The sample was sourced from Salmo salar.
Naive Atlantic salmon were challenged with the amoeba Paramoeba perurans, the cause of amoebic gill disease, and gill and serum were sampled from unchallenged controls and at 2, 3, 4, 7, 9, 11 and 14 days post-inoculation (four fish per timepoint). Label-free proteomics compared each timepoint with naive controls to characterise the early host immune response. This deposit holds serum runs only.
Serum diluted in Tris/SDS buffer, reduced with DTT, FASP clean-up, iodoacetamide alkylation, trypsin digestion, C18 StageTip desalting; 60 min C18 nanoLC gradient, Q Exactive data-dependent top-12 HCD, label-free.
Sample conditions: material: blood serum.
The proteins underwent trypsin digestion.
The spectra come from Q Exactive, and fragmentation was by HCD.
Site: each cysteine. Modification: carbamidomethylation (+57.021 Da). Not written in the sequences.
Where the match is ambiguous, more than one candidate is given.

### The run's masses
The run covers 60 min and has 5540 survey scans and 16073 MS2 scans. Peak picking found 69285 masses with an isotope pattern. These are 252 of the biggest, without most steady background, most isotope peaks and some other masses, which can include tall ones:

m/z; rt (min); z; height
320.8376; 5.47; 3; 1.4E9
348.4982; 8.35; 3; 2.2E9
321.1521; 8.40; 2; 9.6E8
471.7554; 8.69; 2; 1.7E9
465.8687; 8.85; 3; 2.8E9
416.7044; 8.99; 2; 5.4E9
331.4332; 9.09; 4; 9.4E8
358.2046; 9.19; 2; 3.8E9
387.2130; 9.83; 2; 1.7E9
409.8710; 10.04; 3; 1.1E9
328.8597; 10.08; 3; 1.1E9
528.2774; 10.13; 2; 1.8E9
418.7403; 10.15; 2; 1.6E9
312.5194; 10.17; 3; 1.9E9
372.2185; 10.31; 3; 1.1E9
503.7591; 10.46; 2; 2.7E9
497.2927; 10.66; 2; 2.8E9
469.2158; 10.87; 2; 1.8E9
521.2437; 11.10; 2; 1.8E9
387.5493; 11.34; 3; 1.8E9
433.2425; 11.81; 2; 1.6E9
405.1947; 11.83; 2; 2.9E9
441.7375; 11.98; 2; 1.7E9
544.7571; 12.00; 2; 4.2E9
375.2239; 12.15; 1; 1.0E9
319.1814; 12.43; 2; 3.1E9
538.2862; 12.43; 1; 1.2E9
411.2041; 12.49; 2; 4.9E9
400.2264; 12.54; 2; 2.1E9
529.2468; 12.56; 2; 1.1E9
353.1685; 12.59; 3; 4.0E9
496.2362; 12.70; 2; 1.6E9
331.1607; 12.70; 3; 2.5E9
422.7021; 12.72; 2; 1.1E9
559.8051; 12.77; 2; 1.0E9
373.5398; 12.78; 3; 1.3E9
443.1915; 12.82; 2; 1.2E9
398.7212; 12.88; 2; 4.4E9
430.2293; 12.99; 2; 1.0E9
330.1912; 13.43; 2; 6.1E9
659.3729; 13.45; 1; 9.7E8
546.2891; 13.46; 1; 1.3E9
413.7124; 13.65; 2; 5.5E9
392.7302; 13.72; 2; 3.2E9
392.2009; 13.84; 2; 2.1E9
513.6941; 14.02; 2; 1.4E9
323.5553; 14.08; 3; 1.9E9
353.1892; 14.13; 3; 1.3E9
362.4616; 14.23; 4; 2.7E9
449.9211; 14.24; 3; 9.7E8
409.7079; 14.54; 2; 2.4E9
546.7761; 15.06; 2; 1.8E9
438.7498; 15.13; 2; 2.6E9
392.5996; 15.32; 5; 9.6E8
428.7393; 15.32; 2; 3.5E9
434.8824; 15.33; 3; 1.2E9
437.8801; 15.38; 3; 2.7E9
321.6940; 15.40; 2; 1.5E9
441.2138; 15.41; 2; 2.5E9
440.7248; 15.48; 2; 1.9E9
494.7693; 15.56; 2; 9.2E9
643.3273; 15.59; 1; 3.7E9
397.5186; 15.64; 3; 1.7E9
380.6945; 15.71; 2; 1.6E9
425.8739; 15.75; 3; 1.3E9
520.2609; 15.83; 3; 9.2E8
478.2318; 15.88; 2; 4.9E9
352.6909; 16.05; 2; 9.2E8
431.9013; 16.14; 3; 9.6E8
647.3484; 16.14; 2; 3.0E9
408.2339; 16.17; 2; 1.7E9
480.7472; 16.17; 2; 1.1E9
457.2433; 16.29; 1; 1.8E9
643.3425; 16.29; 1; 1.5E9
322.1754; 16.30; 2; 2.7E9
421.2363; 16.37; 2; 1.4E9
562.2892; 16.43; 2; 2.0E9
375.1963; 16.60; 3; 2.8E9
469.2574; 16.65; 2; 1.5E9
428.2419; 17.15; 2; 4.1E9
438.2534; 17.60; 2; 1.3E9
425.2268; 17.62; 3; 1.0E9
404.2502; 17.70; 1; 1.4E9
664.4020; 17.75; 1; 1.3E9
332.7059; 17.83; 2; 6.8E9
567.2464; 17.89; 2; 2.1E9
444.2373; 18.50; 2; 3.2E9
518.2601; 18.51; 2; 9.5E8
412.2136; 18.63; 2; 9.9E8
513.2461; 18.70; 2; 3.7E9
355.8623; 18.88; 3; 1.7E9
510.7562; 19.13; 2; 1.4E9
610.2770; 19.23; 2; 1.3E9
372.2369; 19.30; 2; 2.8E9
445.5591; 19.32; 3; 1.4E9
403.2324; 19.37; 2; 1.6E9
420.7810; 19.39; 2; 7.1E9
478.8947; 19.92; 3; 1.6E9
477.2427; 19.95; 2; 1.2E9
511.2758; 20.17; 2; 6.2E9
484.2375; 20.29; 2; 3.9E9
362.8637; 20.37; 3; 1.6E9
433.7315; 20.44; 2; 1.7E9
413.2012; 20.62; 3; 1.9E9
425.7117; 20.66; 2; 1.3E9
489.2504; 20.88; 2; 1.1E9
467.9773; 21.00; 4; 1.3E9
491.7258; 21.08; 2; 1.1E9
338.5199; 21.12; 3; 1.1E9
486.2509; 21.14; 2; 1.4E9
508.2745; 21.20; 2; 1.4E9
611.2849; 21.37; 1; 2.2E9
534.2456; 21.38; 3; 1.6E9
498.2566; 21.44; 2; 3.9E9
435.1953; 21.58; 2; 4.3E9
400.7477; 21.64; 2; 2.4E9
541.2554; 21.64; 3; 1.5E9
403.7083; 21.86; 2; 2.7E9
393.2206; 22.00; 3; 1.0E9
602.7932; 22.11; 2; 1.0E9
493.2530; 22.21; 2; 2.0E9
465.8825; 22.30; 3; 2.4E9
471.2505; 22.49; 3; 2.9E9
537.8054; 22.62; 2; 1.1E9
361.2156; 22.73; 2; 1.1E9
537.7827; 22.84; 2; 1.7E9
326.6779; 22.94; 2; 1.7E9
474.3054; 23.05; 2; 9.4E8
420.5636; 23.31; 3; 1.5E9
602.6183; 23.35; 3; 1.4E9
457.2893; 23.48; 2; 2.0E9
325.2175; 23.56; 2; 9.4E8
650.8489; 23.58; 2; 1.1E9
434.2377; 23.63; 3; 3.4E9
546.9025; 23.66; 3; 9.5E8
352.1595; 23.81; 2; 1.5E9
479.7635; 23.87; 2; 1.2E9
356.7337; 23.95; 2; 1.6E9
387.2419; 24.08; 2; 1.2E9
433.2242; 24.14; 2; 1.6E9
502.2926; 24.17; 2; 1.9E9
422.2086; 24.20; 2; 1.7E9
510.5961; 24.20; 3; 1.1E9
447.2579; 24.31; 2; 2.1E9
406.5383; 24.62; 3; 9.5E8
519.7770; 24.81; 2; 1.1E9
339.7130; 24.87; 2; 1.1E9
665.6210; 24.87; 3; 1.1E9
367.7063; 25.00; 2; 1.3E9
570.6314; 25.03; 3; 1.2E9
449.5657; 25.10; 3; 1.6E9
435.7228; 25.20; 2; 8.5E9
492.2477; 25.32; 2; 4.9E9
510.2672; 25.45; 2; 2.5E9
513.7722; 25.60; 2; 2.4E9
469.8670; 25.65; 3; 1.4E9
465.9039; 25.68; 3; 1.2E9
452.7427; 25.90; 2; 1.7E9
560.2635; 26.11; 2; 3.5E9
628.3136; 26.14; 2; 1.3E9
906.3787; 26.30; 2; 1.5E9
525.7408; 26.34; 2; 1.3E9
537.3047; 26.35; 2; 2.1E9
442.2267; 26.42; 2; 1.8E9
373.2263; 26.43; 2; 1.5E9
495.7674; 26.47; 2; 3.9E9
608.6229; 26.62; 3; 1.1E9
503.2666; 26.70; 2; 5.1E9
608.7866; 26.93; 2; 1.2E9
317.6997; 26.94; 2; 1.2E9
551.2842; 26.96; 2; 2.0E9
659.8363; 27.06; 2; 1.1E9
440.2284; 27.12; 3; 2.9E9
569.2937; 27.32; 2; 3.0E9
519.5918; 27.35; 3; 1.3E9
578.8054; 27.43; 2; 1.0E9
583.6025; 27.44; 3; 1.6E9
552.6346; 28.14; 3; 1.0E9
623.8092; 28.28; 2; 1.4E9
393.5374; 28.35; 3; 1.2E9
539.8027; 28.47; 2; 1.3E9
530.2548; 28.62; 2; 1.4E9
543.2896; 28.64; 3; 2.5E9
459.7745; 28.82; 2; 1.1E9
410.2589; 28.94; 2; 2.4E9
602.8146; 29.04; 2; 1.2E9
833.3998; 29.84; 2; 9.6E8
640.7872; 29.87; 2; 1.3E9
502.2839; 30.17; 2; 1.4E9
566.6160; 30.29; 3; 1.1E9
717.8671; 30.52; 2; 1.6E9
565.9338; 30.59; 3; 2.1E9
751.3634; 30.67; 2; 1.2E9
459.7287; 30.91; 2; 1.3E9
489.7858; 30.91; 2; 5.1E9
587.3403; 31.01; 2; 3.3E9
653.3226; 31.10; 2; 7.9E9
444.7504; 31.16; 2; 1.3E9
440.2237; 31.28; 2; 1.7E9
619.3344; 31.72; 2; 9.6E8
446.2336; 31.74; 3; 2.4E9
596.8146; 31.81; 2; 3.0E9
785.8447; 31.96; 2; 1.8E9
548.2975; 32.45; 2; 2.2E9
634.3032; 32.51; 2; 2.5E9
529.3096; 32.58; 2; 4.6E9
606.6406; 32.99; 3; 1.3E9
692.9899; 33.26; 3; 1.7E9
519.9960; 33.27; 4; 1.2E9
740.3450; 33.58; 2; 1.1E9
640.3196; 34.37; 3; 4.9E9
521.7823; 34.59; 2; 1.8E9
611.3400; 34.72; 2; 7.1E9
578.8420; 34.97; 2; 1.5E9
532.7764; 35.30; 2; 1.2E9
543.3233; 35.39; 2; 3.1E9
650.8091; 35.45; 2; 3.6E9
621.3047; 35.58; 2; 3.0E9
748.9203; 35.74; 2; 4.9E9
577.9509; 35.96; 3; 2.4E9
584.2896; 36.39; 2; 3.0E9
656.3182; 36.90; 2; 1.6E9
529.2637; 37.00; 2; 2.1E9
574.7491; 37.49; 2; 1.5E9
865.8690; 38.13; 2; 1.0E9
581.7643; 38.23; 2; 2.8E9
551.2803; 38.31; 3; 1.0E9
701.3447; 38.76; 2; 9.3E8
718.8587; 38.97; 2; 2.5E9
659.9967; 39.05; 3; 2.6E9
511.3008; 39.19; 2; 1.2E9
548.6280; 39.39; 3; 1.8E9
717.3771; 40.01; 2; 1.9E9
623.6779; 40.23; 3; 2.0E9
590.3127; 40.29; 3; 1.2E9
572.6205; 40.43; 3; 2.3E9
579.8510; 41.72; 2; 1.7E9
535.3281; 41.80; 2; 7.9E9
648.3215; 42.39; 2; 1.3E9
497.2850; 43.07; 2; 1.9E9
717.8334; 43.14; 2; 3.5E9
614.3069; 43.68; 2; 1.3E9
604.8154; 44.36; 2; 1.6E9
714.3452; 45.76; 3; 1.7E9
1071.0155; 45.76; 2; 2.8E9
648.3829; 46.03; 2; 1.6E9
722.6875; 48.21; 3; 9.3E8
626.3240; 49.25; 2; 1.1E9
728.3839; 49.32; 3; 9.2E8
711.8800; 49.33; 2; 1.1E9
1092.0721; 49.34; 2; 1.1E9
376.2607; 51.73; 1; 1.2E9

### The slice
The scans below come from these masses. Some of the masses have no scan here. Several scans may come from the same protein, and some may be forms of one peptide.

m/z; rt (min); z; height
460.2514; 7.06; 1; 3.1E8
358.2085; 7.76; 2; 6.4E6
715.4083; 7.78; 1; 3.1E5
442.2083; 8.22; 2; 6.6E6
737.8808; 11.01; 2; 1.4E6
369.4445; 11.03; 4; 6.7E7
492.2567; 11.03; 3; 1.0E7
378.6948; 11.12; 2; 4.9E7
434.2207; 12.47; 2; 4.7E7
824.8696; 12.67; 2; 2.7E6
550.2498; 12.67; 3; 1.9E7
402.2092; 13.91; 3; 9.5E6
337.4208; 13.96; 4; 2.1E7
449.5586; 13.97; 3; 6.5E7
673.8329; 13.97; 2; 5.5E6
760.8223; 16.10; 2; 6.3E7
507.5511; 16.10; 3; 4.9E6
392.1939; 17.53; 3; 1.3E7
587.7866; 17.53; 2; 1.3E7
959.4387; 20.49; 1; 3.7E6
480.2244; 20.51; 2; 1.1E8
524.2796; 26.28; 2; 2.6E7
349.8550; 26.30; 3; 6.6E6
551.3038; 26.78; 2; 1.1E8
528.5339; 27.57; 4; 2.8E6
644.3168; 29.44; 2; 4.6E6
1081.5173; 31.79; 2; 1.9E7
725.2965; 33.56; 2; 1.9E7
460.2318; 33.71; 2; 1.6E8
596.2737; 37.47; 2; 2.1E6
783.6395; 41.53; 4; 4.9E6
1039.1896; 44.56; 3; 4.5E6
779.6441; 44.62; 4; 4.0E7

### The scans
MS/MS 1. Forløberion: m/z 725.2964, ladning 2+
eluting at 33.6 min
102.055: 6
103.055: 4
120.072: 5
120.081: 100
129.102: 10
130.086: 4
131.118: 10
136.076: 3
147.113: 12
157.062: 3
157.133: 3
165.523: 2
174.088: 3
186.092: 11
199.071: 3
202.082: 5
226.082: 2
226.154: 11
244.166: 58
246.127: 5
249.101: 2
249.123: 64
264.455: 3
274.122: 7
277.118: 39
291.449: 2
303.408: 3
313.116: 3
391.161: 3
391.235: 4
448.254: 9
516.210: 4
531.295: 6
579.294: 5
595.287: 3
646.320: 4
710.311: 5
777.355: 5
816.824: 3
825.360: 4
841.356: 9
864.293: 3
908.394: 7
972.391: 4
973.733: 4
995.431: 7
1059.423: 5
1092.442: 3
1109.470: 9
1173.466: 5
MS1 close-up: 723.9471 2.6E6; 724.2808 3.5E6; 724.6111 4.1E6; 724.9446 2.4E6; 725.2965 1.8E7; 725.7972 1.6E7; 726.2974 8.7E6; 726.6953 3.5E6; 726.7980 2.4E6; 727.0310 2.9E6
ID: FENSMMDM[+15.9949]GFPK
Confidence in the match: 0.60
Lower-ranked matches: FENSM[+15.9949]MDMGFPK (confidence 0.20); FENSMM[+15.9949]DMGFPK (confidence 0.15)
Explained peaks, assuming the first:
m/z 102.055: imm(E)
m/z 120.081: imm(F)
m/z 129.102: y1-H2O
m/z 130.086: y1-NH3
m/z 147.113: y1
m/z 174.088: internal NS-CO
m/z 202.082: internal NS
m/z 226.154: y2-H2O
m/z 244.166: y2
m/z 249.123: a2
m/z 277.118: b2
m/z 391.161: b3
m/z 391.235: y3
m/z 448.254: y4
m/z 531.295: y5-CH4SO
m/z 595.287: y5
m/z 646.320: y6-CH4SO
m/z 710.311: y6
m/z 777.355: y7-CH4SO
m/z 841.356: y7
m/z 908.394: y8-CH4SO
m/z 972.391: y8
m/z 995.431: y9-CH4SO
m/z 1059.423: y9
m/z 1109.470: y10-CH4SO
m/z 1173.466: y10

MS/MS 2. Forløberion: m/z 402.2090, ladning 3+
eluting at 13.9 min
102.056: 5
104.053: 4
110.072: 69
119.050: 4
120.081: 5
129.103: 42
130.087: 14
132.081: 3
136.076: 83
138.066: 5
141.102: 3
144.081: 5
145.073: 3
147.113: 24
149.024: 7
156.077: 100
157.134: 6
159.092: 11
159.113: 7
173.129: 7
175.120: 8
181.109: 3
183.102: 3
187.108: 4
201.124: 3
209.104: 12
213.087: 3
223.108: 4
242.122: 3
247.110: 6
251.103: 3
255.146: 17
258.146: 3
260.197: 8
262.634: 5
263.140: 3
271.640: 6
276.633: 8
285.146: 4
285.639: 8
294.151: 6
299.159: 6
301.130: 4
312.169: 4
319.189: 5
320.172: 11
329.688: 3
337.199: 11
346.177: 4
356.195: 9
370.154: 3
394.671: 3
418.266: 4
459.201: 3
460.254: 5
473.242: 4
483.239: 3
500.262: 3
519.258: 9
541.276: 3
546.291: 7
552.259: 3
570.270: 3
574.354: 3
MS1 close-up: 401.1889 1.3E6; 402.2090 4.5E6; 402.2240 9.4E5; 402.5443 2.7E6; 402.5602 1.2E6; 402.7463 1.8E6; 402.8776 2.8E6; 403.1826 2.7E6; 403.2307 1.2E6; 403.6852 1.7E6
ID: KAHYSVYTVH
Confidence in the match: 0.99
Explained peaks:
m/z 110.072: imm(H)
m/z 136.076: imm(Y)
m/z 138.066: y1-H2O
m/z 156.077: y1
m/z 159.113: internal SV-CO
m/z 173.129: internal TV-CO
m/z 181.109: internal AH-CO
m/z 187.108: internal SV
m/z 201.124: internal TV
m/z 209.104: internal AH
m/z 223.108: internal YS-CO
m/z 242.122: b4-NH3 2+
m/z 251.103: internal YS
m/z 255.146: y2
m/z 263.140: internal VY
m/z 285.146: b5-H2O 2+
m/z 285.639: b5-NH3 2+
m/z 294.151: b5 2+
m/z 301.130: internal HY
m/z 319.189: b3-H2O
m/z 320.172: b3-NH3
m/z 337.199: b3
m/z 356.195: y3
m/z 459.201: internal AHYS
m/z 483.239: b4-NH3
m/z 500.262: b4
m/z 519.258: y4
m/z 570.270: b5-NH3

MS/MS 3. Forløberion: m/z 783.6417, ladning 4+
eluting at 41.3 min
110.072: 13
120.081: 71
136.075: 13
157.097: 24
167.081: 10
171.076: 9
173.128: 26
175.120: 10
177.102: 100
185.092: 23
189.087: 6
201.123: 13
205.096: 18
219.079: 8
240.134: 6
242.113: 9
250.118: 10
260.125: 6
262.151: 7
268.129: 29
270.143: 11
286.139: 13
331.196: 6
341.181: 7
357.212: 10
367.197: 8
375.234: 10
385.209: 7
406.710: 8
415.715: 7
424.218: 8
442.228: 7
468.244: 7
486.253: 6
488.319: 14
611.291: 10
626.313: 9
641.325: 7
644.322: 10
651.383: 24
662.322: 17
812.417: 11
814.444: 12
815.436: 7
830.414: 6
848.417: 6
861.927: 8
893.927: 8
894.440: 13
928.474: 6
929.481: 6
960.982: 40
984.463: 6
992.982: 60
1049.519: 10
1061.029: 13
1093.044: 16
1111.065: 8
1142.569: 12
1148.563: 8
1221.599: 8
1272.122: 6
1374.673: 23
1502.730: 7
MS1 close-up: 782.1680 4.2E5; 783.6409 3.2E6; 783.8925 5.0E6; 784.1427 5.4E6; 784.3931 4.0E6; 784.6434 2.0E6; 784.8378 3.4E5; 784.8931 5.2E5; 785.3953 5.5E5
ID: GFPSTVTSAVSIPTHM[+15.9949]KPEGYNYYLLSR
Confidence in the match: 0.99
Explained peaks:
m/z 110.072: imm(H)
m/z 120.081: imm(F)
m/z 136.075: imm(Y)
m/z 157.097: internal PS-CO
m/z 167.081: internal PS-H2O
m/z 171.076: internal ST-H2O
m/z 173.128: internal TV-CO
m/z 175.120: y1
m/z 177.102: a2
m/z 185.092: internal PS
m/z 189.087: internal ST
m/z 201.123: internal TV
m/z 205.096: b2
m/z 242.113: internal TSA-H2O
m/z 260.125: internal TSA
m/z 262.151: y2
m/z 268.129: internal PST-H2O
m/z 286.139: internal PST
m/z 375.234: y3
m/z 385.209: internal PSTV
m/z 486.253: internal PSTVT
m/z 488.319: y4
m/z 611.291: internal PTHM[+15.9949]K
m/z 651.383: y5
m/z 662.322: y16 3+
m/z 814.444: y6
m/z 830.414: b9-H2O
m/z 848.417: b9
m/z 861.927: y14-CH4SO 2+
m/z 893.927: y14 2+
m/z 928.474: y7
m/z 929.481: b10-H2O
m/z 960.982: y16-CH4SO 2+
m/z 984.463: y16-NH3 2+
m/z 992.982: y16 2+
m/z 1049.519: y17 2+
m/z 1093.044: y18 2+
m/z 1142.569: y19 2+
m/z 1148.563: y9
m/z 1221.599: y21 2+
m/z 1272.122: y22 2+
m/z 1374.673: y11

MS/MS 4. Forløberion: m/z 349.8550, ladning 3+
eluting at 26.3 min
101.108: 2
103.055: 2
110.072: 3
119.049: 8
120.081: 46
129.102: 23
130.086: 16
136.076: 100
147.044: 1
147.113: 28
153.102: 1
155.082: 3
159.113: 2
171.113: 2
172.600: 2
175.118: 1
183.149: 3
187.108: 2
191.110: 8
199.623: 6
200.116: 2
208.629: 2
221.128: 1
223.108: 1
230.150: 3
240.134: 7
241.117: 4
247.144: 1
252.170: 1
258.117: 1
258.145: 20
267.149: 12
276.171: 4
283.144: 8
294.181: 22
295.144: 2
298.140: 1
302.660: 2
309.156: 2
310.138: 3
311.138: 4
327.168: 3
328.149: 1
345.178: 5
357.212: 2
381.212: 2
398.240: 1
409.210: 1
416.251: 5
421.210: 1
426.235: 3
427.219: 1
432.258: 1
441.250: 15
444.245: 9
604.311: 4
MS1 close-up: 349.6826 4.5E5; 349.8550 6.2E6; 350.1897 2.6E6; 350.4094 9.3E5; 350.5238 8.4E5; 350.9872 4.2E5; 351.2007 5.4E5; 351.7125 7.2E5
ID: KESVYFFK
Confidence in the match: 0.99
Explained peaks:
m/z 101.108: a1
m/z 120.081: imm(F)
m/z 129.102: y1-H2O
m/z 130.086: y1-NH3
m/z 136.076: imm(Y)
m/z 147.113: y1
m/z 159.113: internal SV-CO
m/z 187.108: internal SV
m/z 221.128: y3 2+
m/z 230.150: a2
m/z 240.134: b2-H2O
m/z 241.117: b2-NH3
m/z 258.145: b2
m/z 267.149: internal FF-CO
m/z 276.171: y2-H2O
m/z 283.144: internal YF-CO
m/z 294.181: y2
m/z 295.144: internal FF
m/z 302.660: y4 2+
m/z 311.138: internal YF
m/z 327.168: b3-H2O
m/z 328.149: b3-NH3
m/z 345.178: b3
m/z 416.251: a4
m/z 426.235: b4-H2O
m/z 427.219: b4-NH3
m/z 441.250: y3
m/z 444.245: b4
m/z 604.311: y4

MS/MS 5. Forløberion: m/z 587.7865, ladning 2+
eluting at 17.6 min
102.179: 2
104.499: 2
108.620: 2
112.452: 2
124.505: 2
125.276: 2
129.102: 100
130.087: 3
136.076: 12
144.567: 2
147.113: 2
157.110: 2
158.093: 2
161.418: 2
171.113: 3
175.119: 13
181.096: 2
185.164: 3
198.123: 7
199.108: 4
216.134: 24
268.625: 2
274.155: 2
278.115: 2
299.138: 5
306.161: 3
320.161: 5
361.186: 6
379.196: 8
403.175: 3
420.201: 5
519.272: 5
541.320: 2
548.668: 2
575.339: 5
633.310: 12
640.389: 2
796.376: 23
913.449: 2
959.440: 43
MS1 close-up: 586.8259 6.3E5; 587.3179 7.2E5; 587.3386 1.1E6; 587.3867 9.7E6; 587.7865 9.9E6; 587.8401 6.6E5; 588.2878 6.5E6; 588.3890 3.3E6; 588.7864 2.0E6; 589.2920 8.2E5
ID: SKYYNVNMR
Confidence in the match: 0.99
Explained peaks:
m/z 136.076: imm(Y)
m/z 157.110: y1-H2O
m/z 158.093: y1-NH3
m/z 175.119: y1
m/z 198.123: b2-H2O
m/z 199.108: b2-NH3
m/z 216.134: b2
m/z 278.115: internal YN
m/z 306.161: y2
m/z 361.186: b3-H2O
m/z 379.196: b3
m/z 403.175: y3-NH3
m/z 420.201: y3
m/z 519.272: y4
m/z 633.310: y5
m/z 796.376: y6
m/z 959.440: y7

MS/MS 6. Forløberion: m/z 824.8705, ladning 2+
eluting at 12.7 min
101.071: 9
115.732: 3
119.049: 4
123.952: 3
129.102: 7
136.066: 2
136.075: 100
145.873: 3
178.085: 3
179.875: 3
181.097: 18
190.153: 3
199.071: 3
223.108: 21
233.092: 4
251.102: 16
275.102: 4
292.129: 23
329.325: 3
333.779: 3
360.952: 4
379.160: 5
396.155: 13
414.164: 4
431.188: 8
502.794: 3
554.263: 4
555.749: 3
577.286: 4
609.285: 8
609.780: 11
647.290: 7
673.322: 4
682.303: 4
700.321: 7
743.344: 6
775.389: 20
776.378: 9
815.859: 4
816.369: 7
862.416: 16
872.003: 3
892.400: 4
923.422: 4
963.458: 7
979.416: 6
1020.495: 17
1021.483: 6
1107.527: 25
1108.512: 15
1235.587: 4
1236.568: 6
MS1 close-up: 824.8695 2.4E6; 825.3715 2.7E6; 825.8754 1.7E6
ID: YSYQSGTSPTCNRK
Confidence in the match: 0.99
Explained peaks:
m/z 101.071: imm(Q)
m/z 129.102: y1-H2O
m/z 136.075: imm(Y)
m/z 223.108: a2
m/z 233.092: b2-H2O
m/z 251.102: b2
m/z 292.129: internal YQ
m/z 379.160: internal SYQ
m/z 396.155: b3-H2O
m/z 414.164: b3
m/z 554.263: y10 2+
m/z 577.286: y4
m/z 609.285: y11-H2O 2+
m/z 609.780: y11-NH3 2+
m/z 743.344: y13 2+
m/z 775.389: y6
m/z 815.859: parent-H2O 2+
m/z 816.369: parent-NH3 2+
m/z 862.416: y7
m/z 963.458: y8
m/z 1020.495: y9
m/z 1107.527: y10
m/z 1235.587: y11

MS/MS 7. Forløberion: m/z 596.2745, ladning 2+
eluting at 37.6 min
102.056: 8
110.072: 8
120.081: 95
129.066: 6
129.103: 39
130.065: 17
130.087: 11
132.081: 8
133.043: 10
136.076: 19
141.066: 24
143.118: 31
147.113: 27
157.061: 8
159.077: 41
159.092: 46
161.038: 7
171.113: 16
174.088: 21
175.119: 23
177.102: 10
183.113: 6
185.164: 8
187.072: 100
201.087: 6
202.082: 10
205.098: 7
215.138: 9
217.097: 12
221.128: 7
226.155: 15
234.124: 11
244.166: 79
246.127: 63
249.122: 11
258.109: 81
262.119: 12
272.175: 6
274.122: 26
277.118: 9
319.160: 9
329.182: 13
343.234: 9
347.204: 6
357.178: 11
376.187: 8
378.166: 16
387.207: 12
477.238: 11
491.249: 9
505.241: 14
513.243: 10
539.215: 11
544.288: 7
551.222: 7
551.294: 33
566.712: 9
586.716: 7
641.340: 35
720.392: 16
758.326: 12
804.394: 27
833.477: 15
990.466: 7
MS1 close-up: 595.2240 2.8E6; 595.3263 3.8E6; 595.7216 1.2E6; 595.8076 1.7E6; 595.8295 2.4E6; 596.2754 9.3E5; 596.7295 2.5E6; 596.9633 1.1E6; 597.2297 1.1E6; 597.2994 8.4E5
ID: NSWGLEWGDK
Confidence in the match: 0.90
Explained peaks:
m/z 102.056: imm(E)
m/z 129.103: y1-H2O
m/z 130.087: y1-NH3
m/z 147.113: y1
m/z 159.092: imm(W)
m/z 174.088: a2
m/z 202.082: b2
m/z 319.160: y3
m/z 505.241: y4
m/z 804.394: y7
m/z 990.466: y8
Probably co-isolated: GEAVLTFEVPK (2+, m/z 595.33): b2 187.072, y2 244.166, b3 258.109, y3 343.234, b4 357.178, y6 720.392, y7 833.477

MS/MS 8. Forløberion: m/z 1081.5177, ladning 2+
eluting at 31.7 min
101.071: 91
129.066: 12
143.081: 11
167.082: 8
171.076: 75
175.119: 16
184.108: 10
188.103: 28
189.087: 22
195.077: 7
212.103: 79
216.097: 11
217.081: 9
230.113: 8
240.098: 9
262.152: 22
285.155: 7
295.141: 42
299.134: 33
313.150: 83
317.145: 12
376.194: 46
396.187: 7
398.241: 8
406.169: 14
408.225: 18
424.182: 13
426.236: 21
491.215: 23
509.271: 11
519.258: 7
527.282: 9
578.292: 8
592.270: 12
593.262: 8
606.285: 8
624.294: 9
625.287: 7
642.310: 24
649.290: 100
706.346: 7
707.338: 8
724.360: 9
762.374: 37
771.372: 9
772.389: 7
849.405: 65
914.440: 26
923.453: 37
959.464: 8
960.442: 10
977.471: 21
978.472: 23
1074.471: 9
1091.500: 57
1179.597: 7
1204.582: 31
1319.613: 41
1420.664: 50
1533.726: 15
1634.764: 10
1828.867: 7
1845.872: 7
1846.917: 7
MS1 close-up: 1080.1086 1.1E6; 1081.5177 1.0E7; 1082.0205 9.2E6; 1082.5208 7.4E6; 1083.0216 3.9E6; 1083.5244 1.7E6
ID: STQPNTLTDINQSLGTDNSR
Confidence in the match: 0.99
Explained peaks:
m/z 101.071: imm(Q)
m/z 171.076: b2-H2O
m/z 175.119: y1
m/z 184.108: internal PN-CO
m/z 188.103: internal NT-CO
m/z 189.087: b2
m/z 212.103: internal PN
m/z 216.097: internal NT
m/z 217.081: internal TD
m/z 230.113: internal TQ
m/z 262.152: y2
m/z 295.141: internal PNT-H2O
m/z 299.134: b3-H2O
m/z 313.150: internal PNT
m/z 317.145: b3
m/z 376.194: y3
m/z 396.187: b4-H2O
m/z 426.236: internal PNTL
m/z 491.215: y4
m/z 527.282: internal PNTLT
m/z 592.270: y5
m/z 642.310: internal PNTLTD
m/z 649.290: y6
m/z 724.360: b7-H2O
m/z 762.374: y7
m/z 849.405: y8
m/z 914.440: y17-H2O 2+
m/z 923.453: y17 2+
m/z 959.464: y9-H2O
m/z 960.442: y9-NH3
m/z 977.471: y9
m/z 978.472: y18-H2O 2+
m/z 1074.471: y10-NH3
m/z 1091.500: y10
m/z 1204.582: y11
m/z 1319.613: y12
m/z 1420.664: y13
m/z 1533.726: y14
m/z 1828.867: y17-NH3
m/z 1845.872: y17

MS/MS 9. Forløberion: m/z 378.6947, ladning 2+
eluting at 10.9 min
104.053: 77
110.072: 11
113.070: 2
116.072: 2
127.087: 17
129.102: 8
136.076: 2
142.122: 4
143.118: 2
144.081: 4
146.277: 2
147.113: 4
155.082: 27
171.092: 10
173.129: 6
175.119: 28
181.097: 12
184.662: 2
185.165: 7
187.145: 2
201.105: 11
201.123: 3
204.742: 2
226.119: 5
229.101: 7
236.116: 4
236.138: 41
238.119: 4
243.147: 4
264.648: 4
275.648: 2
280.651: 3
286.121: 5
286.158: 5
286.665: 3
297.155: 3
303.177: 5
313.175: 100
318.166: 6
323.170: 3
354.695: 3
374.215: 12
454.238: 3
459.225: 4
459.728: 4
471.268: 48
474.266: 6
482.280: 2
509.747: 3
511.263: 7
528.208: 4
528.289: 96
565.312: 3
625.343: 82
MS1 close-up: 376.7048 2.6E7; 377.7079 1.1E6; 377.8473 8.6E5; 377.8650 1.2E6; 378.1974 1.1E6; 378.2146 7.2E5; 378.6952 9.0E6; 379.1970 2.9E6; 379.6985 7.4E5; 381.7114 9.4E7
ID: MPGPAQR
Confidence in the match: 0.99
Explained peaks:
m/z 104.053: imm(M)
m/z 127.087: internal PG-CO
m/z 155.082: internal PG
m/z 175.119: y1
m/z 201.105: a2
m/z 226.119: internal GPA
m/z 229.101: b2
m/z 236.138: y4 2+
m/z 264.648: y5 2+
m/z 286.121: b3
m/z 297.155: internal PAQ
m/z 303.177: y2
m/z 313.175: y6 2+
m/z 323.170: internal PGPA
m/z 374.215: y3
m/z 454.238: y4-NH3
m/z 471.268: y4
m/z 511.263: y5-NH3
m/z 528.289: y5
m/z 625.343: y6

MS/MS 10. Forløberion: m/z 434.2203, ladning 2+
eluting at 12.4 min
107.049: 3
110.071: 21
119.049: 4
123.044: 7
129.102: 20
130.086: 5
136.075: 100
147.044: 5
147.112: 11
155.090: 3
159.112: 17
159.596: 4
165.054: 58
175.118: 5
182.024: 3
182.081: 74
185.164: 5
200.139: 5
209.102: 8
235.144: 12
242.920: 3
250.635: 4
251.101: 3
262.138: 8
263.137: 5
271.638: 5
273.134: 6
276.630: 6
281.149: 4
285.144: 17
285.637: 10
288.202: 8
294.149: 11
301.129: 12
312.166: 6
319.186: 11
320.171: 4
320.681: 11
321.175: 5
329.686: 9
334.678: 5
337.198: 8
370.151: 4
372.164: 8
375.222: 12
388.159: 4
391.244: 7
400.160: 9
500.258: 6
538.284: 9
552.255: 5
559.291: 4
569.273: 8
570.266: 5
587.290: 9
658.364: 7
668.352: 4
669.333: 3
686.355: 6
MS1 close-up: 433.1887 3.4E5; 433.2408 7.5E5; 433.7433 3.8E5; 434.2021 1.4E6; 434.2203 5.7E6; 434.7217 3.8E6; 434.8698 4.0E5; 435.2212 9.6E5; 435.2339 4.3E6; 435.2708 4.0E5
Relative to scan 2, this peptide measures about 337.18 Da lighter. Shared peaks include that scan's b3, b4 and b5 2+. Moved by the same mass: that scan's y4 to 182.081 (y1 here).
ID: KAHYSVY
Confidence in the match: 0.95
Explained peaks:
m/z 110.071: imm(H)
m/z 136.075: imm(Y)
m/z 182.081: y1
m/z 200.139: b2
m/z 209.102: internal AH
m/z 250.635: b4 2+
m/z 251.101: internal YS
m/z 263.137: y2-H2O
m/z 273.134: internal HY-CO
m/z 281.149: y2
m/z 285.144: b5-H2O 2+
m/z 285.637: b5-NH3 2+
m/z 294.149: b5 2+
m/z 301.129: internal HY
m/z 319.186: b3-H2O
m/z 320.171: b3-NH3
m/z 334.678: b6-H2O 2+
m/z 337.198: b3
m/z 370.151: internal HYS-H2O
m/z 372.164: internal AHY
m/z 388.159: internal HYS
m/z 500.258: b4
m/z 569.273: b5-H2O
m/z 570.266: b5-NH3
m/z 587.290: b5
m/z 658.364: a6
m/z 668.352: b6-H2O
m/z 669.333: b6-NH3
m/z 686.355: b6

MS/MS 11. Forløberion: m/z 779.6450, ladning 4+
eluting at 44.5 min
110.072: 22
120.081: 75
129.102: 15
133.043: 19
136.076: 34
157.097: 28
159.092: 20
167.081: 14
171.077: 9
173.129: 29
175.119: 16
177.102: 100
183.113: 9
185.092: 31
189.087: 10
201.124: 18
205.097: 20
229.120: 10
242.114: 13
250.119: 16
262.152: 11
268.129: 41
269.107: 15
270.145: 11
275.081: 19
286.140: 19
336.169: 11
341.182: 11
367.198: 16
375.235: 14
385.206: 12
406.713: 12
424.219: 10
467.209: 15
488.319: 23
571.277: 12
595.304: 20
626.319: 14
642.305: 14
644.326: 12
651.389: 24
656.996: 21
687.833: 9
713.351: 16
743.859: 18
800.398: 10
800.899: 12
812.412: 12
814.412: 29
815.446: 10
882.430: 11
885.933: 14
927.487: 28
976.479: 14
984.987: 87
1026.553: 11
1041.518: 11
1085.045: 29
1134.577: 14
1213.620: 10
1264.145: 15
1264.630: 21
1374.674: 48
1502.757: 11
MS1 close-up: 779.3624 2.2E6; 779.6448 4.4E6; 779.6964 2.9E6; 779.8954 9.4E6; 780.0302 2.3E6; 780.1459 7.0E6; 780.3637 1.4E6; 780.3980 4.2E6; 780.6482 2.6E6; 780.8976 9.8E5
Compared with scan 3, this peptide measures about 15.99 Da lighter. Recurring here: that scan's b2, y1, y2, y3, y4, y5 and y11. Moved by the same mass, divided by the ion's charge: scan 3's y14 2+ to 885.933, y16 2+ to 984.987, y16 3+ to 656.996, y17 2+ to 1041.518, y18 2+ to 1085.045.
ID: GFPSTVTSAVSIPTHMKPEGYNYYLLSR
Confidence in the match: 0.99
Explained peaks:
m/z 110.072: imm(H)
m/z 120.081: imm(F)
m/z 136.076: imm(Y)
m/z 157.097: internal PS-CO
m/z 167.081: internal PS-H2O
m/z 171.077: internal ST-H2O
m/z 173.129: internal TV-CO
m/z 175.119: y1
m/z 177.102: a2
m/z 183.113: internal TV-H2O
m/z 185.092: internal PS
m/z 189.087: internal ST
m/z 201.124: internal TV
m/z 205.097: b2
m/z 262.152: y2
m/z 268.129: internal PST-H2O
m/z 269.107: internal HM
m/z 286.140: internal PST
m/z 336.169: internal PTH
m/z 375.235: y3
m/z 385.206: internal PSTV
m/z 467.209: internal PTHM
m/z 488.319: y4
m/z 595.304: internal PTHMK
m/z 651.389: y5
m/z 656.996: y16 3+
m/z 687.833: y11 2+
m/z 885.933: y14 2+
m/z 976.479: y16-NH3 2+
m/z 984.987: y16 2+
m/z 1041.518: y17 2+
m/z 1085.045: y18 2+
m/z 1134.577: y19 2+
m/z 1213.620: y21 2+
m/z 1264.145: y22 2+
m/z 1374.674: y11
m/z 1502.757: y12

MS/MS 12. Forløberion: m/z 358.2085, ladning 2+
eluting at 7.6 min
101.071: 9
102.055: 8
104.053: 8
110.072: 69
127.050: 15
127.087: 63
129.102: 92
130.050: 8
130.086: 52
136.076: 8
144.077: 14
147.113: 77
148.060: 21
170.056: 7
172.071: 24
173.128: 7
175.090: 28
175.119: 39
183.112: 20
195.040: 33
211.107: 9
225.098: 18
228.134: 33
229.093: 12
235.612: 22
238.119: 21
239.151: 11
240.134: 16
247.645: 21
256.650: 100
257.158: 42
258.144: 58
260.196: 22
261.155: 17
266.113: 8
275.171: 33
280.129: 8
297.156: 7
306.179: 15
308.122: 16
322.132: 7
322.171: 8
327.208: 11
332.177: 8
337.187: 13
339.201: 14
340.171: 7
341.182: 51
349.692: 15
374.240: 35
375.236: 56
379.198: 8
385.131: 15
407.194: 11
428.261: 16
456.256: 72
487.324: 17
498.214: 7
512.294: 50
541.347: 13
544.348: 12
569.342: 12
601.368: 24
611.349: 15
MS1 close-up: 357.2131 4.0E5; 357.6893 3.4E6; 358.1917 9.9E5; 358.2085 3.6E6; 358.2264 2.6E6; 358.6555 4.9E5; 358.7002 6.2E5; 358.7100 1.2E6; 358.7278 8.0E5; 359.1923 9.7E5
ID: NGGLVQK
Confidence in the match: 0.99
Explained peaks:
m/z 101.071: imm(Q)
m/z 129.102: y1-H2O
m/z 130.086: y1-NH3
m/z 144.077: a2
m/z 147.113: y1
m/z 172.071: b2
m/z 228.134: internal GGL
m/z 229.093: b3
m/z 258.144: y2-NH3
m/z 275.171: y2
m/z 349.692: parent-NH3 2+
m/z 374.240: y3
m/z 487.324: y4
m/z 544.348: y5
m/z 601.368: y6

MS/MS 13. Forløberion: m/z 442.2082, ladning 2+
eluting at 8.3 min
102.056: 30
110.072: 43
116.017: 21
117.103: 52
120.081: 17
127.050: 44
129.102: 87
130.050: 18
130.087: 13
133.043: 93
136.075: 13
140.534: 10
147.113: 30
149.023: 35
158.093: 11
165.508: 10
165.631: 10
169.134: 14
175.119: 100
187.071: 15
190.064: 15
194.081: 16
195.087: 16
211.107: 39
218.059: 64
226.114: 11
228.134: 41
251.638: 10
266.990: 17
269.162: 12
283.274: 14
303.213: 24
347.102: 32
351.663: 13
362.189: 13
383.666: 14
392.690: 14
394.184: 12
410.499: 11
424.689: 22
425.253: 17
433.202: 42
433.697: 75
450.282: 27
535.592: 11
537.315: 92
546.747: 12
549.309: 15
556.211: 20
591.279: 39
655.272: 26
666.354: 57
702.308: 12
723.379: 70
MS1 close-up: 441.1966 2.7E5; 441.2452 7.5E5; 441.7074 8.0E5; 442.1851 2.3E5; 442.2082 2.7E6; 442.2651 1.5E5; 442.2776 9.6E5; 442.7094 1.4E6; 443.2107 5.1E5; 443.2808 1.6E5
ID: CGESFKR
Confidence in the match: 0.99
Explained peaks:
m/z 102.056: imm(E)
m/z 120.081: imm(F)
m/z 133.043: a1
m/z 158.093: y1-NH3
m/z 175.119: y1
m/z 187.071: internal GE
m/z 190.064: a2
m/z 218.059: b2
m/z 269.162: y4 2+
m/z 303.213: y2
m/z 347.102: b3
m/z 362.189: y6 2+
m/z 433.202: parent-H2O 2+
m/z 433.697: parent-NH3 2+
m/z 450.282: y3
m/z 537.315: y4
m/z 666.354: y5
m/z 723.379: y6

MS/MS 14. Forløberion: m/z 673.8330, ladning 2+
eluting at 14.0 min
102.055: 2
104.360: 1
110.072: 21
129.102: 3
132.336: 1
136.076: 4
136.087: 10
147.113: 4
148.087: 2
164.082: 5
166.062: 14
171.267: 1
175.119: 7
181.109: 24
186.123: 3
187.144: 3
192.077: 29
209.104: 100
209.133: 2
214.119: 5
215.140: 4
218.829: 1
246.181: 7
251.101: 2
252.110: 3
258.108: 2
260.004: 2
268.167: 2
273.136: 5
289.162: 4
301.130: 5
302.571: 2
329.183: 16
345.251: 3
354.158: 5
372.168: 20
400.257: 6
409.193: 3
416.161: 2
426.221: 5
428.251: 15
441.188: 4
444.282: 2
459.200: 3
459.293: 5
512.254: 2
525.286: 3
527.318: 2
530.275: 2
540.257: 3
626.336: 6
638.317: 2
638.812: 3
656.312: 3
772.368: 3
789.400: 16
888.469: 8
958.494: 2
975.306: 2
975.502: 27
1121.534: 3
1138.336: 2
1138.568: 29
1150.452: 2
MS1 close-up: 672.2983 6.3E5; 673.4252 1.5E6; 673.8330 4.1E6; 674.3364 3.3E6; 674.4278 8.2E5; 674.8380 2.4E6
ID: AHYSVYTVHNR
Confidence in the match: 0.99
Explained peaks:
m/z 110.072: imm(H)
m/z 136.076: imm(Y)
m/z 175.119: y1
m/z 181.109: a2
m/z 209.104: b2
m/z 251.101: internal YS
m/z 252.110: internal HN
m/z 273.136: internal HY-CO
m/z 289.162: y2
m/z 301.130: internal HY
m/z 354.158: b3-H2O
m/z 372.168: b3
m/z 409.193: y3-NH3
m/z 426.221: y3
m/z 441.188: b4-H2O
m/z 459.200: b4
m/z 525.286: y4
m/z 540.257: b5-H2O
m/z 626.336: y5
m/z 638.317: y10 2+
m/z 772.368: y6-NH3
m/z 789.400: y6
m/z 888.469: y7
m/z 975.502: y8
m/z 1121.534: y9-NH3
m/z 1138.568: y9

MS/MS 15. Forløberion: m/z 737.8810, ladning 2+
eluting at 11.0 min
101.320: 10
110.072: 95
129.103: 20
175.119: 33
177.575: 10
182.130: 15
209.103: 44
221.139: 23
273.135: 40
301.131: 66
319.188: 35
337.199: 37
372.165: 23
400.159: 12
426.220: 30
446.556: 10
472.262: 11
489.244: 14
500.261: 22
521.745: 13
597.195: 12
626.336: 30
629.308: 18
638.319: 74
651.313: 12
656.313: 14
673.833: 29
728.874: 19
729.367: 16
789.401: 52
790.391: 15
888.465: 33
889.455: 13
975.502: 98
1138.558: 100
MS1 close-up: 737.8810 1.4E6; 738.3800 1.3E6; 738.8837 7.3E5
Compared with scan 14, this peptide measures about 128.10 Da heavier. The peaks in common include scan 14's y1, y3, y5, y6, y7, y8, y9 and y10 2+. Moved by the same mass: that scan's b2 to 337.199 (b3 here), b3 to 500.261 (b4 here).
ID: KAHYSVYTVHNR
Confidence in the match: 0.99
Explained peaks:
m/z 110.072: imm(H)
m/z 175.119: y1
m/z 182.130: b2-H2O
m/z 209.103: internal AH
m/z 273.135: internal HY-CO
m/z 301.131: internal HY
m/z 319.188: b3-H2O
m/z 337.199: b3
m/z 372.165: internal AHY
m/z 426.220: y3
m/z 500.261: b4
m/z 626.336: y5
m/z 629.308: y10-H2O 2+
m/z 638.319: y10 2+
m/z 673.833: y11 2+
m/z 728.874: parent-H2O 2+
m/z 729.367: parent-NH3 2+
m/z 789.401: y6
m/z 888.465: y7
m/z 975.502: y8
m/z 1138.558: y9

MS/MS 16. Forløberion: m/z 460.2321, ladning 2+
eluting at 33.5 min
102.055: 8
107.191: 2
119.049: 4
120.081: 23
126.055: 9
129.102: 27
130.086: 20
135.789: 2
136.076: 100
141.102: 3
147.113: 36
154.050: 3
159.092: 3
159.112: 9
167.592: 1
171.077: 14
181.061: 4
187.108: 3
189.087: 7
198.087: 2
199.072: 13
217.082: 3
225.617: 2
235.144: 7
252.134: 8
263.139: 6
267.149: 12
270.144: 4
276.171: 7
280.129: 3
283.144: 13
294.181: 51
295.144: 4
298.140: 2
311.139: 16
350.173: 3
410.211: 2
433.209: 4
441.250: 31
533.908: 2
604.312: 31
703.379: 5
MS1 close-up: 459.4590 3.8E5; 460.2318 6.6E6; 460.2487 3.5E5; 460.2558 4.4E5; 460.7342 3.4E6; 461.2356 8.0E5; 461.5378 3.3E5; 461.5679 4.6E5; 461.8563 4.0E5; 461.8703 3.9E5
Relative to scan 4, the neutral mass is about 128.09 Da lighter. Shared peaks include that scan's y1, y2, y3 and y4. Shifted by that mass: that scan's b3 to 217.082 (b2 here).
ID: ESVYFFK
Confidence in the match: 0.99
Explained peaks:
m/z 102.055: a1
m/z 120.081: imm(F)
m/z 129.102: y1-H2O
m/z 130.086: y1-NH3
m/z 136.076: imm(Y)
m/z 147.113: y1
m/z 159.112: internal SV-CO
m/z 187.108: internal SV
m/z 189.087: a2
m/z 199.072: b2-H2O
m/z 217.082: b2
m/z 235.144: internal VY-CO
m/z 263.139: internal VY
m/z 267.149: internal FF-CO
m/z 276.171: y2-H2O
m/z 283.144: internal YF-CO
m/z 294.181: y2
m/z 295.144: internal FF
m/z 298.140: b3-H2O
m/z 311.139: internal YF
m/z 350.173: internal SVY
m/z 410.211: internal VYF
m/z 441.250: y3
m/z 604.312: y4
m/z 703.379: y5

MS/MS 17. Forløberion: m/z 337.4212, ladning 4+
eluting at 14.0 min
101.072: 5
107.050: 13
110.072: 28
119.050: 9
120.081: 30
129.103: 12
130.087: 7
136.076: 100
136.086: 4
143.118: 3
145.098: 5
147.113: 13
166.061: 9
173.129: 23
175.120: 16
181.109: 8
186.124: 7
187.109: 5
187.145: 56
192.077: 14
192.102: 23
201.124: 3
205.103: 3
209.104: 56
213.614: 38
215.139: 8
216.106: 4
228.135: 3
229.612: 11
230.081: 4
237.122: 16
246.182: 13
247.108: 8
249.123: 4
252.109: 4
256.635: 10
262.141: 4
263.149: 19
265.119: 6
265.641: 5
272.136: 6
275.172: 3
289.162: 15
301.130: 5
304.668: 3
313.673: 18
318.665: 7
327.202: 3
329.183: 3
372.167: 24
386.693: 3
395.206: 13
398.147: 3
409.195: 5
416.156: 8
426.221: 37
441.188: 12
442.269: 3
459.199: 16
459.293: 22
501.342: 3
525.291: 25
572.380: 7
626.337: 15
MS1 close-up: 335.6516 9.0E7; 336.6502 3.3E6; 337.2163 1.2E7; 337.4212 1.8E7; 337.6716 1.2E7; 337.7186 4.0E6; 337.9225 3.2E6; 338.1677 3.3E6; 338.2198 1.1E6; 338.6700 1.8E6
Same neutral mass as scan 14, at another charge and at about the same time. The peaks in common include that scan's b2, b3, b4, y1, y2, y3, y4 and y5.
ID: AHYSVYTVHNR
Confidence in the match: 0.99
Explained peaks:
m/z 110.072: imm(H)
m/z 136.076: imm(Y)
m/z 173.129: internal TV-CO
m/z 175.120: y1
m/z 181.109: a2
m/z 187.109: internal SV
m/z 201.124: internal TV
m/z 205.103: y3-NH3 2+
m/z 209.104: b2
m/z 213.614: y3 2+
m/z 237.122: internal YT-CO
m/z 247.108: internal YT-H2O
m/z 252.109: internal HN
m/z 263.149: y4 2+
m/z 265.119: internal YT
m/z 272.136: y2-NH3
m/z 289.162: y2
m/z 301.130: internal HY
m/z 304.668: y5-H2O 2+
m/z 313.673: y5 2+
m/z 372.167: b3
m/z 386.693: y6-NH3 2+
m/z 395.206: y6 2+
m/z 409.195: y3-NH3
m/z 426.221: y3
m/z 441.188: b4-H2O
m/z 459.199: b4
m/z 525.291: y4
m/z 626.337: y5

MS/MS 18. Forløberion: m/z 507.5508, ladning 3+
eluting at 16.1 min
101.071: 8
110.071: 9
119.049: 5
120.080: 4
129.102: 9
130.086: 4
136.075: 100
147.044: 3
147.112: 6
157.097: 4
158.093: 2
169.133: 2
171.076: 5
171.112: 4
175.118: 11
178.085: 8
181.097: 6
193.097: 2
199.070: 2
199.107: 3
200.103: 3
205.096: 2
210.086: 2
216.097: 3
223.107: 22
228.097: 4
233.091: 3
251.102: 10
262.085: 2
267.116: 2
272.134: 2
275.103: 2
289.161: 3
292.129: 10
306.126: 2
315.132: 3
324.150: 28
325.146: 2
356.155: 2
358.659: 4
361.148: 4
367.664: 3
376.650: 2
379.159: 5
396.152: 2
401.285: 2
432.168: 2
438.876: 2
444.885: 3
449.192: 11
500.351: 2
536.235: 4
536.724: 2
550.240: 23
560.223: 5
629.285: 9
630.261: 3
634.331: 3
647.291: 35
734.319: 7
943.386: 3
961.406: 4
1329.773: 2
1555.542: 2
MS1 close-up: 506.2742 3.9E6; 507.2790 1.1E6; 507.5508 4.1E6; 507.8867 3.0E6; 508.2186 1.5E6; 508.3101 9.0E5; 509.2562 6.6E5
Against scan 6, the neutral mass is about 128.10 Da lighter. The peaks in common include that scan's b2. Shifted by that mass: that scan's y4 to 449.192 (y3 here), y6 to 647.291 (y5 here), y7 to 734.319 (y6 here).
ID: YSYQSGTSPTCNR
Confidence in the match: 0.99
Explained peaks:
m/z 101.071: imm(Q)
m/z 136.075: imm(Y)
m/z 158.093: y1-NH3
m/z 171.112: internal PT-CO
m/z 175.118: y1
m/z 181.097: internal PT-H2O
m/z 199.107: internal PT
m/z 216.097: internal QS
m/z 223.107: a2
m/z 233.091: b2-H2O
m/z 251.102: b2
m/z 262.085: internal TC
m/z 272.134: y2-NH3
m/z 289.161: y2
m/z 292.129: internal YQ
m/z 324.150: y5 2+
m/z 358.659: y6-H2O 2+
m/z 361.148: internal SYQ-H2O
m/z 367.664: y6 2+
m/z 379.159: internal SYQ
m/z 396.152: b3-H2O
m/z 432.168: y3-NH3
m/z 449.192: y3
m/z 550.240: y4
m/z 629.285: y5-H2O
m/z 630.261: y5-NH3
m/z 647.291: y5
m/z 734.319: y6
m/z 961.406: y9-H2O

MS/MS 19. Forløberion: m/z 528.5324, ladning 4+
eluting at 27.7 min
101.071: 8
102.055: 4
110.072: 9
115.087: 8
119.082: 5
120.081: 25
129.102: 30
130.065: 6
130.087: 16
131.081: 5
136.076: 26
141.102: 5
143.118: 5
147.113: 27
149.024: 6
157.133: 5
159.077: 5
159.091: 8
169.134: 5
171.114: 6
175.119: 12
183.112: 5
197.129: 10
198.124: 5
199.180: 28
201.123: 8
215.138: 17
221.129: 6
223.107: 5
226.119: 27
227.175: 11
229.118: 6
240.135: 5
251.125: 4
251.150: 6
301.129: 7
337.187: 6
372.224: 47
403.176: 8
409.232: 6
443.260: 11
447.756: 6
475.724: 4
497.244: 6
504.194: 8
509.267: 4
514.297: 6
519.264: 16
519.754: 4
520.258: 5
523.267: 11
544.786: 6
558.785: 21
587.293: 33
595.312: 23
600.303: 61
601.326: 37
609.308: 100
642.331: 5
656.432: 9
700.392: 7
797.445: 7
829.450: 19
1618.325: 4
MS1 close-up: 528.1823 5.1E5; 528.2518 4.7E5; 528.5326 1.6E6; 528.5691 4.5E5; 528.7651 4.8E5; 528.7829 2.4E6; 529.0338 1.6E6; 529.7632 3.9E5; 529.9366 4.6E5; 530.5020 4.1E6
ID: MRDERPFIATPPVSAAPQK
Confidence in the match: 0.99
Explained peaks:
m/z 101.071: imm(Q)
m/z 102.055: imm(E)
m/z 120.081: imm(F)
m/z 129.102: y1-H2O
m/z 130.087: y1-NH3
m/z 131.081: internal SA-CO
m/z 147.113: y1
m/z 159.077: internal SA
m/z 169.134: internal PV-CO
m/z 197.129: internal PV
m/z 198.124: internal PQ-CO
m/z 226.119: internal PQ
m/z 240.135: internal AAP
m/z 372.224: y3
m/z 403.176: b3
m/z 443.260: y4
m/z 447.756: y9 2+
m/z 514.297: y5
m/z 523.267: b8 2+
m/z 558.785: b9 2+
m/z 600.303: b10-H2O 2+
m/z 601.326: y6
m/z 609.308: b10 2+
m/z 700.392: y7
m/z 797.445: y8

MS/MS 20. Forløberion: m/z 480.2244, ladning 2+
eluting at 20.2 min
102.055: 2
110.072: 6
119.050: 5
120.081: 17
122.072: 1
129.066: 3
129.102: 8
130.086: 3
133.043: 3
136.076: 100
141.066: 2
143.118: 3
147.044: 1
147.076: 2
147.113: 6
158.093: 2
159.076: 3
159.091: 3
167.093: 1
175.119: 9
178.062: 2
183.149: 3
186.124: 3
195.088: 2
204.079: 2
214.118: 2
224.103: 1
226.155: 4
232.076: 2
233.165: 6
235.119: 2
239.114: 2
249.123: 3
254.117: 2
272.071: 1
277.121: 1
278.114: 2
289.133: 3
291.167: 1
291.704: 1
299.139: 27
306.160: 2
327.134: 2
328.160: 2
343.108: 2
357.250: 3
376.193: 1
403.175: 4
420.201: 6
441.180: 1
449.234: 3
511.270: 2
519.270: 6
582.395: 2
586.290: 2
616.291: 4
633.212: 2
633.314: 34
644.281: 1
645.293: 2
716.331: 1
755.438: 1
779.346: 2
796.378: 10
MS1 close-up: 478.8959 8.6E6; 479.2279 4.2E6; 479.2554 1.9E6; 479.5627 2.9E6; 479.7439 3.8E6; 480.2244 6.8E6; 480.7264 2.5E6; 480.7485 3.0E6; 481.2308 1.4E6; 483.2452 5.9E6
Compared with scan 5, this peptide measures about 215.12 Da lighter. Shared peaks include that scan's y1, y2, y3, y4, y5 and y6.
ID: YYNVNMR
Confidence in the match: 0.99
Explained peaks:
m/z 136.076: imm(Y)
m/z 158.093: y1-NH3
m/z 175.119: y1
m/z 186.124: internal NV-CO
m/z 214.118: internal NV
m/z 278.114: internal YN
m/z 289.133: y2-NH3
m/z 299.139: a2
m/z 306.160: y2
m/z 327.134: b2
m/z 328.160: internal NVN
m/z 403.175: y3-NH3
m/z 420.201: y3
m/z 441.180: b3
m/z 519.270: y4
m/z 616.291: y5-NH3
m/z 633.314: y5
m/z 779.346: y6-NH3
m/z 796.378: y6

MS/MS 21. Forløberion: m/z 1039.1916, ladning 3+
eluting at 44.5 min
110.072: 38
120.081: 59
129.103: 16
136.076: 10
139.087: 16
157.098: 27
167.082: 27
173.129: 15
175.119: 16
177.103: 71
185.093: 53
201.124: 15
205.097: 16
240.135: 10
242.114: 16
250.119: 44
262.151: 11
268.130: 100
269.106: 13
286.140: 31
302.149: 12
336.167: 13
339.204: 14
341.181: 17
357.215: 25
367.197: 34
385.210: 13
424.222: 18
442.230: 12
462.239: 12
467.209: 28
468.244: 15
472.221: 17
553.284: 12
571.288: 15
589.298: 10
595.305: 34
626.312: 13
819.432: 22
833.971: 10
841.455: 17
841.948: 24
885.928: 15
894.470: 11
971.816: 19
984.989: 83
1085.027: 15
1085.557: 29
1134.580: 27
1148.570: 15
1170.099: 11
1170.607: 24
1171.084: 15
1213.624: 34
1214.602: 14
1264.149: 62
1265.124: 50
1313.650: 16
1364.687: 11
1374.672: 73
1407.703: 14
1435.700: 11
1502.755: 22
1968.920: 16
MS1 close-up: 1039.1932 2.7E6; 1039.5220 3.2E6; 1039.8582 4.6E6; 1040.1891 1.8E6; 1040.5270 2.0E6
The same neutral mass as scan 11, at another charge and at about the same time. Shared peaks include scan 11's y11, y12, y14 2+, y16 2+, y18 2+, y19 2+, y21 2+ and y22 2+.
ID: GFPSTVTSAVSIPTHMKPEGYNYYLLSR
Confidence in the match: 0.99
Explained peaks:
m/z 110.072: imm(H)
m/z 120.081: imm(F)
m/z 136.076: imm(Y)
m/z 157.098: internal PS-CO
m/z 167.082: internal PS-H2O
m/z 173.129: internal TV-CO
m/z 175.119: y1
m/z 177.103: a2
m/z 185.093: internal PS
m/z 201.124: internal TV
m/z 205.097: b2
m/z 262.151: y2
m/z 268.130: internal PST-H2O
m/z 269.106: internal HM
m/z 286.140: internal PST
m/z 302.149: b3
m/z 336.167: internal PTH
m/z 385.210: internal PSTV
m/z 467.209: internal PTHM
m/z 472.221: b5-H2O
m/z 571.288: b6-H2O
m/z 589.298: b6
m/z 595.305: internal PTHMK
m/z 885.928: y14 2+
m/z 984.989: y16 2+
m/z 1085.027: y18 2+
m/z 1085.557: b21-H2O 2+
m/z 1134.580: y19 2+
m/z 1148.570: y9
m/z 1170.099: y20 2+
m/z 1170.607: y20 2+ iso1
m/z 1213.624: y21 2+
m/z 1264.149: y22 2+
m/z 1313.650: y23 2+
m/z 1374.672: y11
m/z 1407.703: y25 2+
m/z 1502.755: y12

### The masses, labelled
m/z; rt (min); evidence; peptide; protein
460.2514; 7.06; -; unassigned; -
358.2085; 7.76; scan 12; NGGLVQK; Proteoglycan 4 isoform X1 (A0A1S3PA95)
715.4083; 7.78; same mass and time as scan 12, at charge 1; NGGLVQK; Proteoglycan 4 isoform X1 (A0A1S3PA95)
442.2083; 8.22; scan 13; CGESFKR; Proteoglycan 4 isoform X1 (A0A1S3PA95)
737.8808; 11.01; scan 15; KAHYSVYTVHNR; Proteoglycan 4 isoform X1 (A0A1S3PA95)
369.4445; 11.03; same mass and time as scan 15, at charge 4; KAHYSVYTVHNR; Proteoglycan 4 isoform X1 (A0A1S3PA95)
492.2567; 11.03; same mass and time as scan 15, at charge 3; KAHYSVYTVHNR; Proteoglycan 4 isoform X1 (A0A1S3PA95)
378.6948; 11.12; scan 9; MPGPAQR; Proteoglycan 4 isoform X1 (A0A1S3PA95)
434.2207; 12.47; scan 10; KAHYSVY; Proteoglycan 4 isoform X1 (A0A1S3PA95)
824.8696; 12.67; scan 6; YSYQSGTSPTCNRK; Proteoglycan 4 isoform X1 (A0A1S3PA95)
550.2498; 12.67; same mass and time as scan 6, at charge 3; YSYQSGTSPTCNRK; Proteoglycan 4 isoform X1 (A0A1S3PA95)
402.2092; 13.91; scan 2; KAHYSVYTVH; Proteoglycan 4 isoform X1 (A0A1S3PA95)
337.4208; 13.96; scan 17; AHYSVYTVHNR; Proteoglycan 4 isoform X1 (A0A1S3PA95)
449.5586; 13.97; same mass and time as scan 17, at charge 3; AHYSVYTVHNR; Proteoglycan 4 isoform X1 (A0A1S3PA95)
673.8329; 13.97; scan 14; AHYSVYTVHNR; Proteoglycan 4 isoform X1 (A0A1S3PA95)
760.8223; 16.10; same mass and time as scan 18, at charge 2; YSYQSGTSPTCNR; Proteoglycan 4 isoform X1 (A0A1S3PA95)
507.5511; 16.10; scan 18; YSYQSGTSPTCNR; Proteoglycan 4 isoform X1 (A0A1S3PA95)
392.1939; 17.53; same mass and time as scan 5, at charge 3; SKYYNVNMR; Proteoglycan 4 isoform X1 (A0A1S3PA95)
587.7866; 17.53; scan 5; SKYYNVNMR; Proteoglycan 4 isoform X1 (A0A1S3PA95)
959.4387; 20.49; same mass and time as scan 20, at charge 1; YYNVNMR; Proteoglycan 4 isoform X1 (A0A1S3PA95)
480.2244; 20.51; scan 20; YYNVNMR; Proteoglycan 4 isoform X1 (A0A1S3PA95)
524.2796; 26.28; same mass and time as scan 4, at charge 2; KESVYFFK; Proteoglycan 4 isoform X1 (A0A1S3PA95)
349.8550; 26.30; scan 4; KESVYFFK; Proteoglycan 4 isoform X1 (A0A1S3PA95)
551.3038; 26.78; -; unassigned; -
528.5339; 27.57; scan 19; MRDERPFIATPPVSAAPQK; Proteoglycan 4 isoform X1 (A0A1S3PA95)
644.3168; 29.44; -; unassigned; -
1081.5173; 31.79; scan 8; STQPNTLTDINQSLGTDNSR; Proteoglycan 4 isoform X1 (A0A1S3PA95)
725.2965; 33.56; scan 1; FENSMMDM[+15.9949]GFPK (site uncertain); Proteoglycan 4 isoform X1 (A0A1S3PA95)
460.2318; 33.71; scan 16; ESVYFFK; Proteoglycan 4 isoform X1 (A0A1S3PA95)
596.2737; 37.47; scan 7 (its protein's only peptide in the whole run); NSWGLEWGDK; Procathepsin L (A0A1S3KLI1) (rests on one peptide)
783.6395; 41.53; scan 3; GFPSTVTSAVSIPTHM[+15.9949]KPEGYNYYLLSR; Proteoglycan 4 isoform X1 (A0A1S3PA95)
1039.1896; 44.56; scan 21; GFPSTVTSAVSIPTHMKPEGYNYYLLSR; Proteoglycan 4 isoform X1 (A0A1S3PA95)
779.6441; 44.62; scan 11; GFPSTVTSAVSIPTHMKPEGYNYYLLSR; Proteoglycan 4 isoform X1 (A0A1S3PA95)

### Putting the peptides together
- Scans 1, 2, 3, 4, 5, 6, 8, 9, 10, 11, 12, 13, 14, 15, 16, 17, 18, 19, 20 and 21: 17 peptides of Proteoglycan 4 isoform X1 (LOC106584136, A0A1S3PA95). These scans cover residues 68-74, 482-501, 546-552, 587-598, 624-663 and 684-737 of its 756 residues.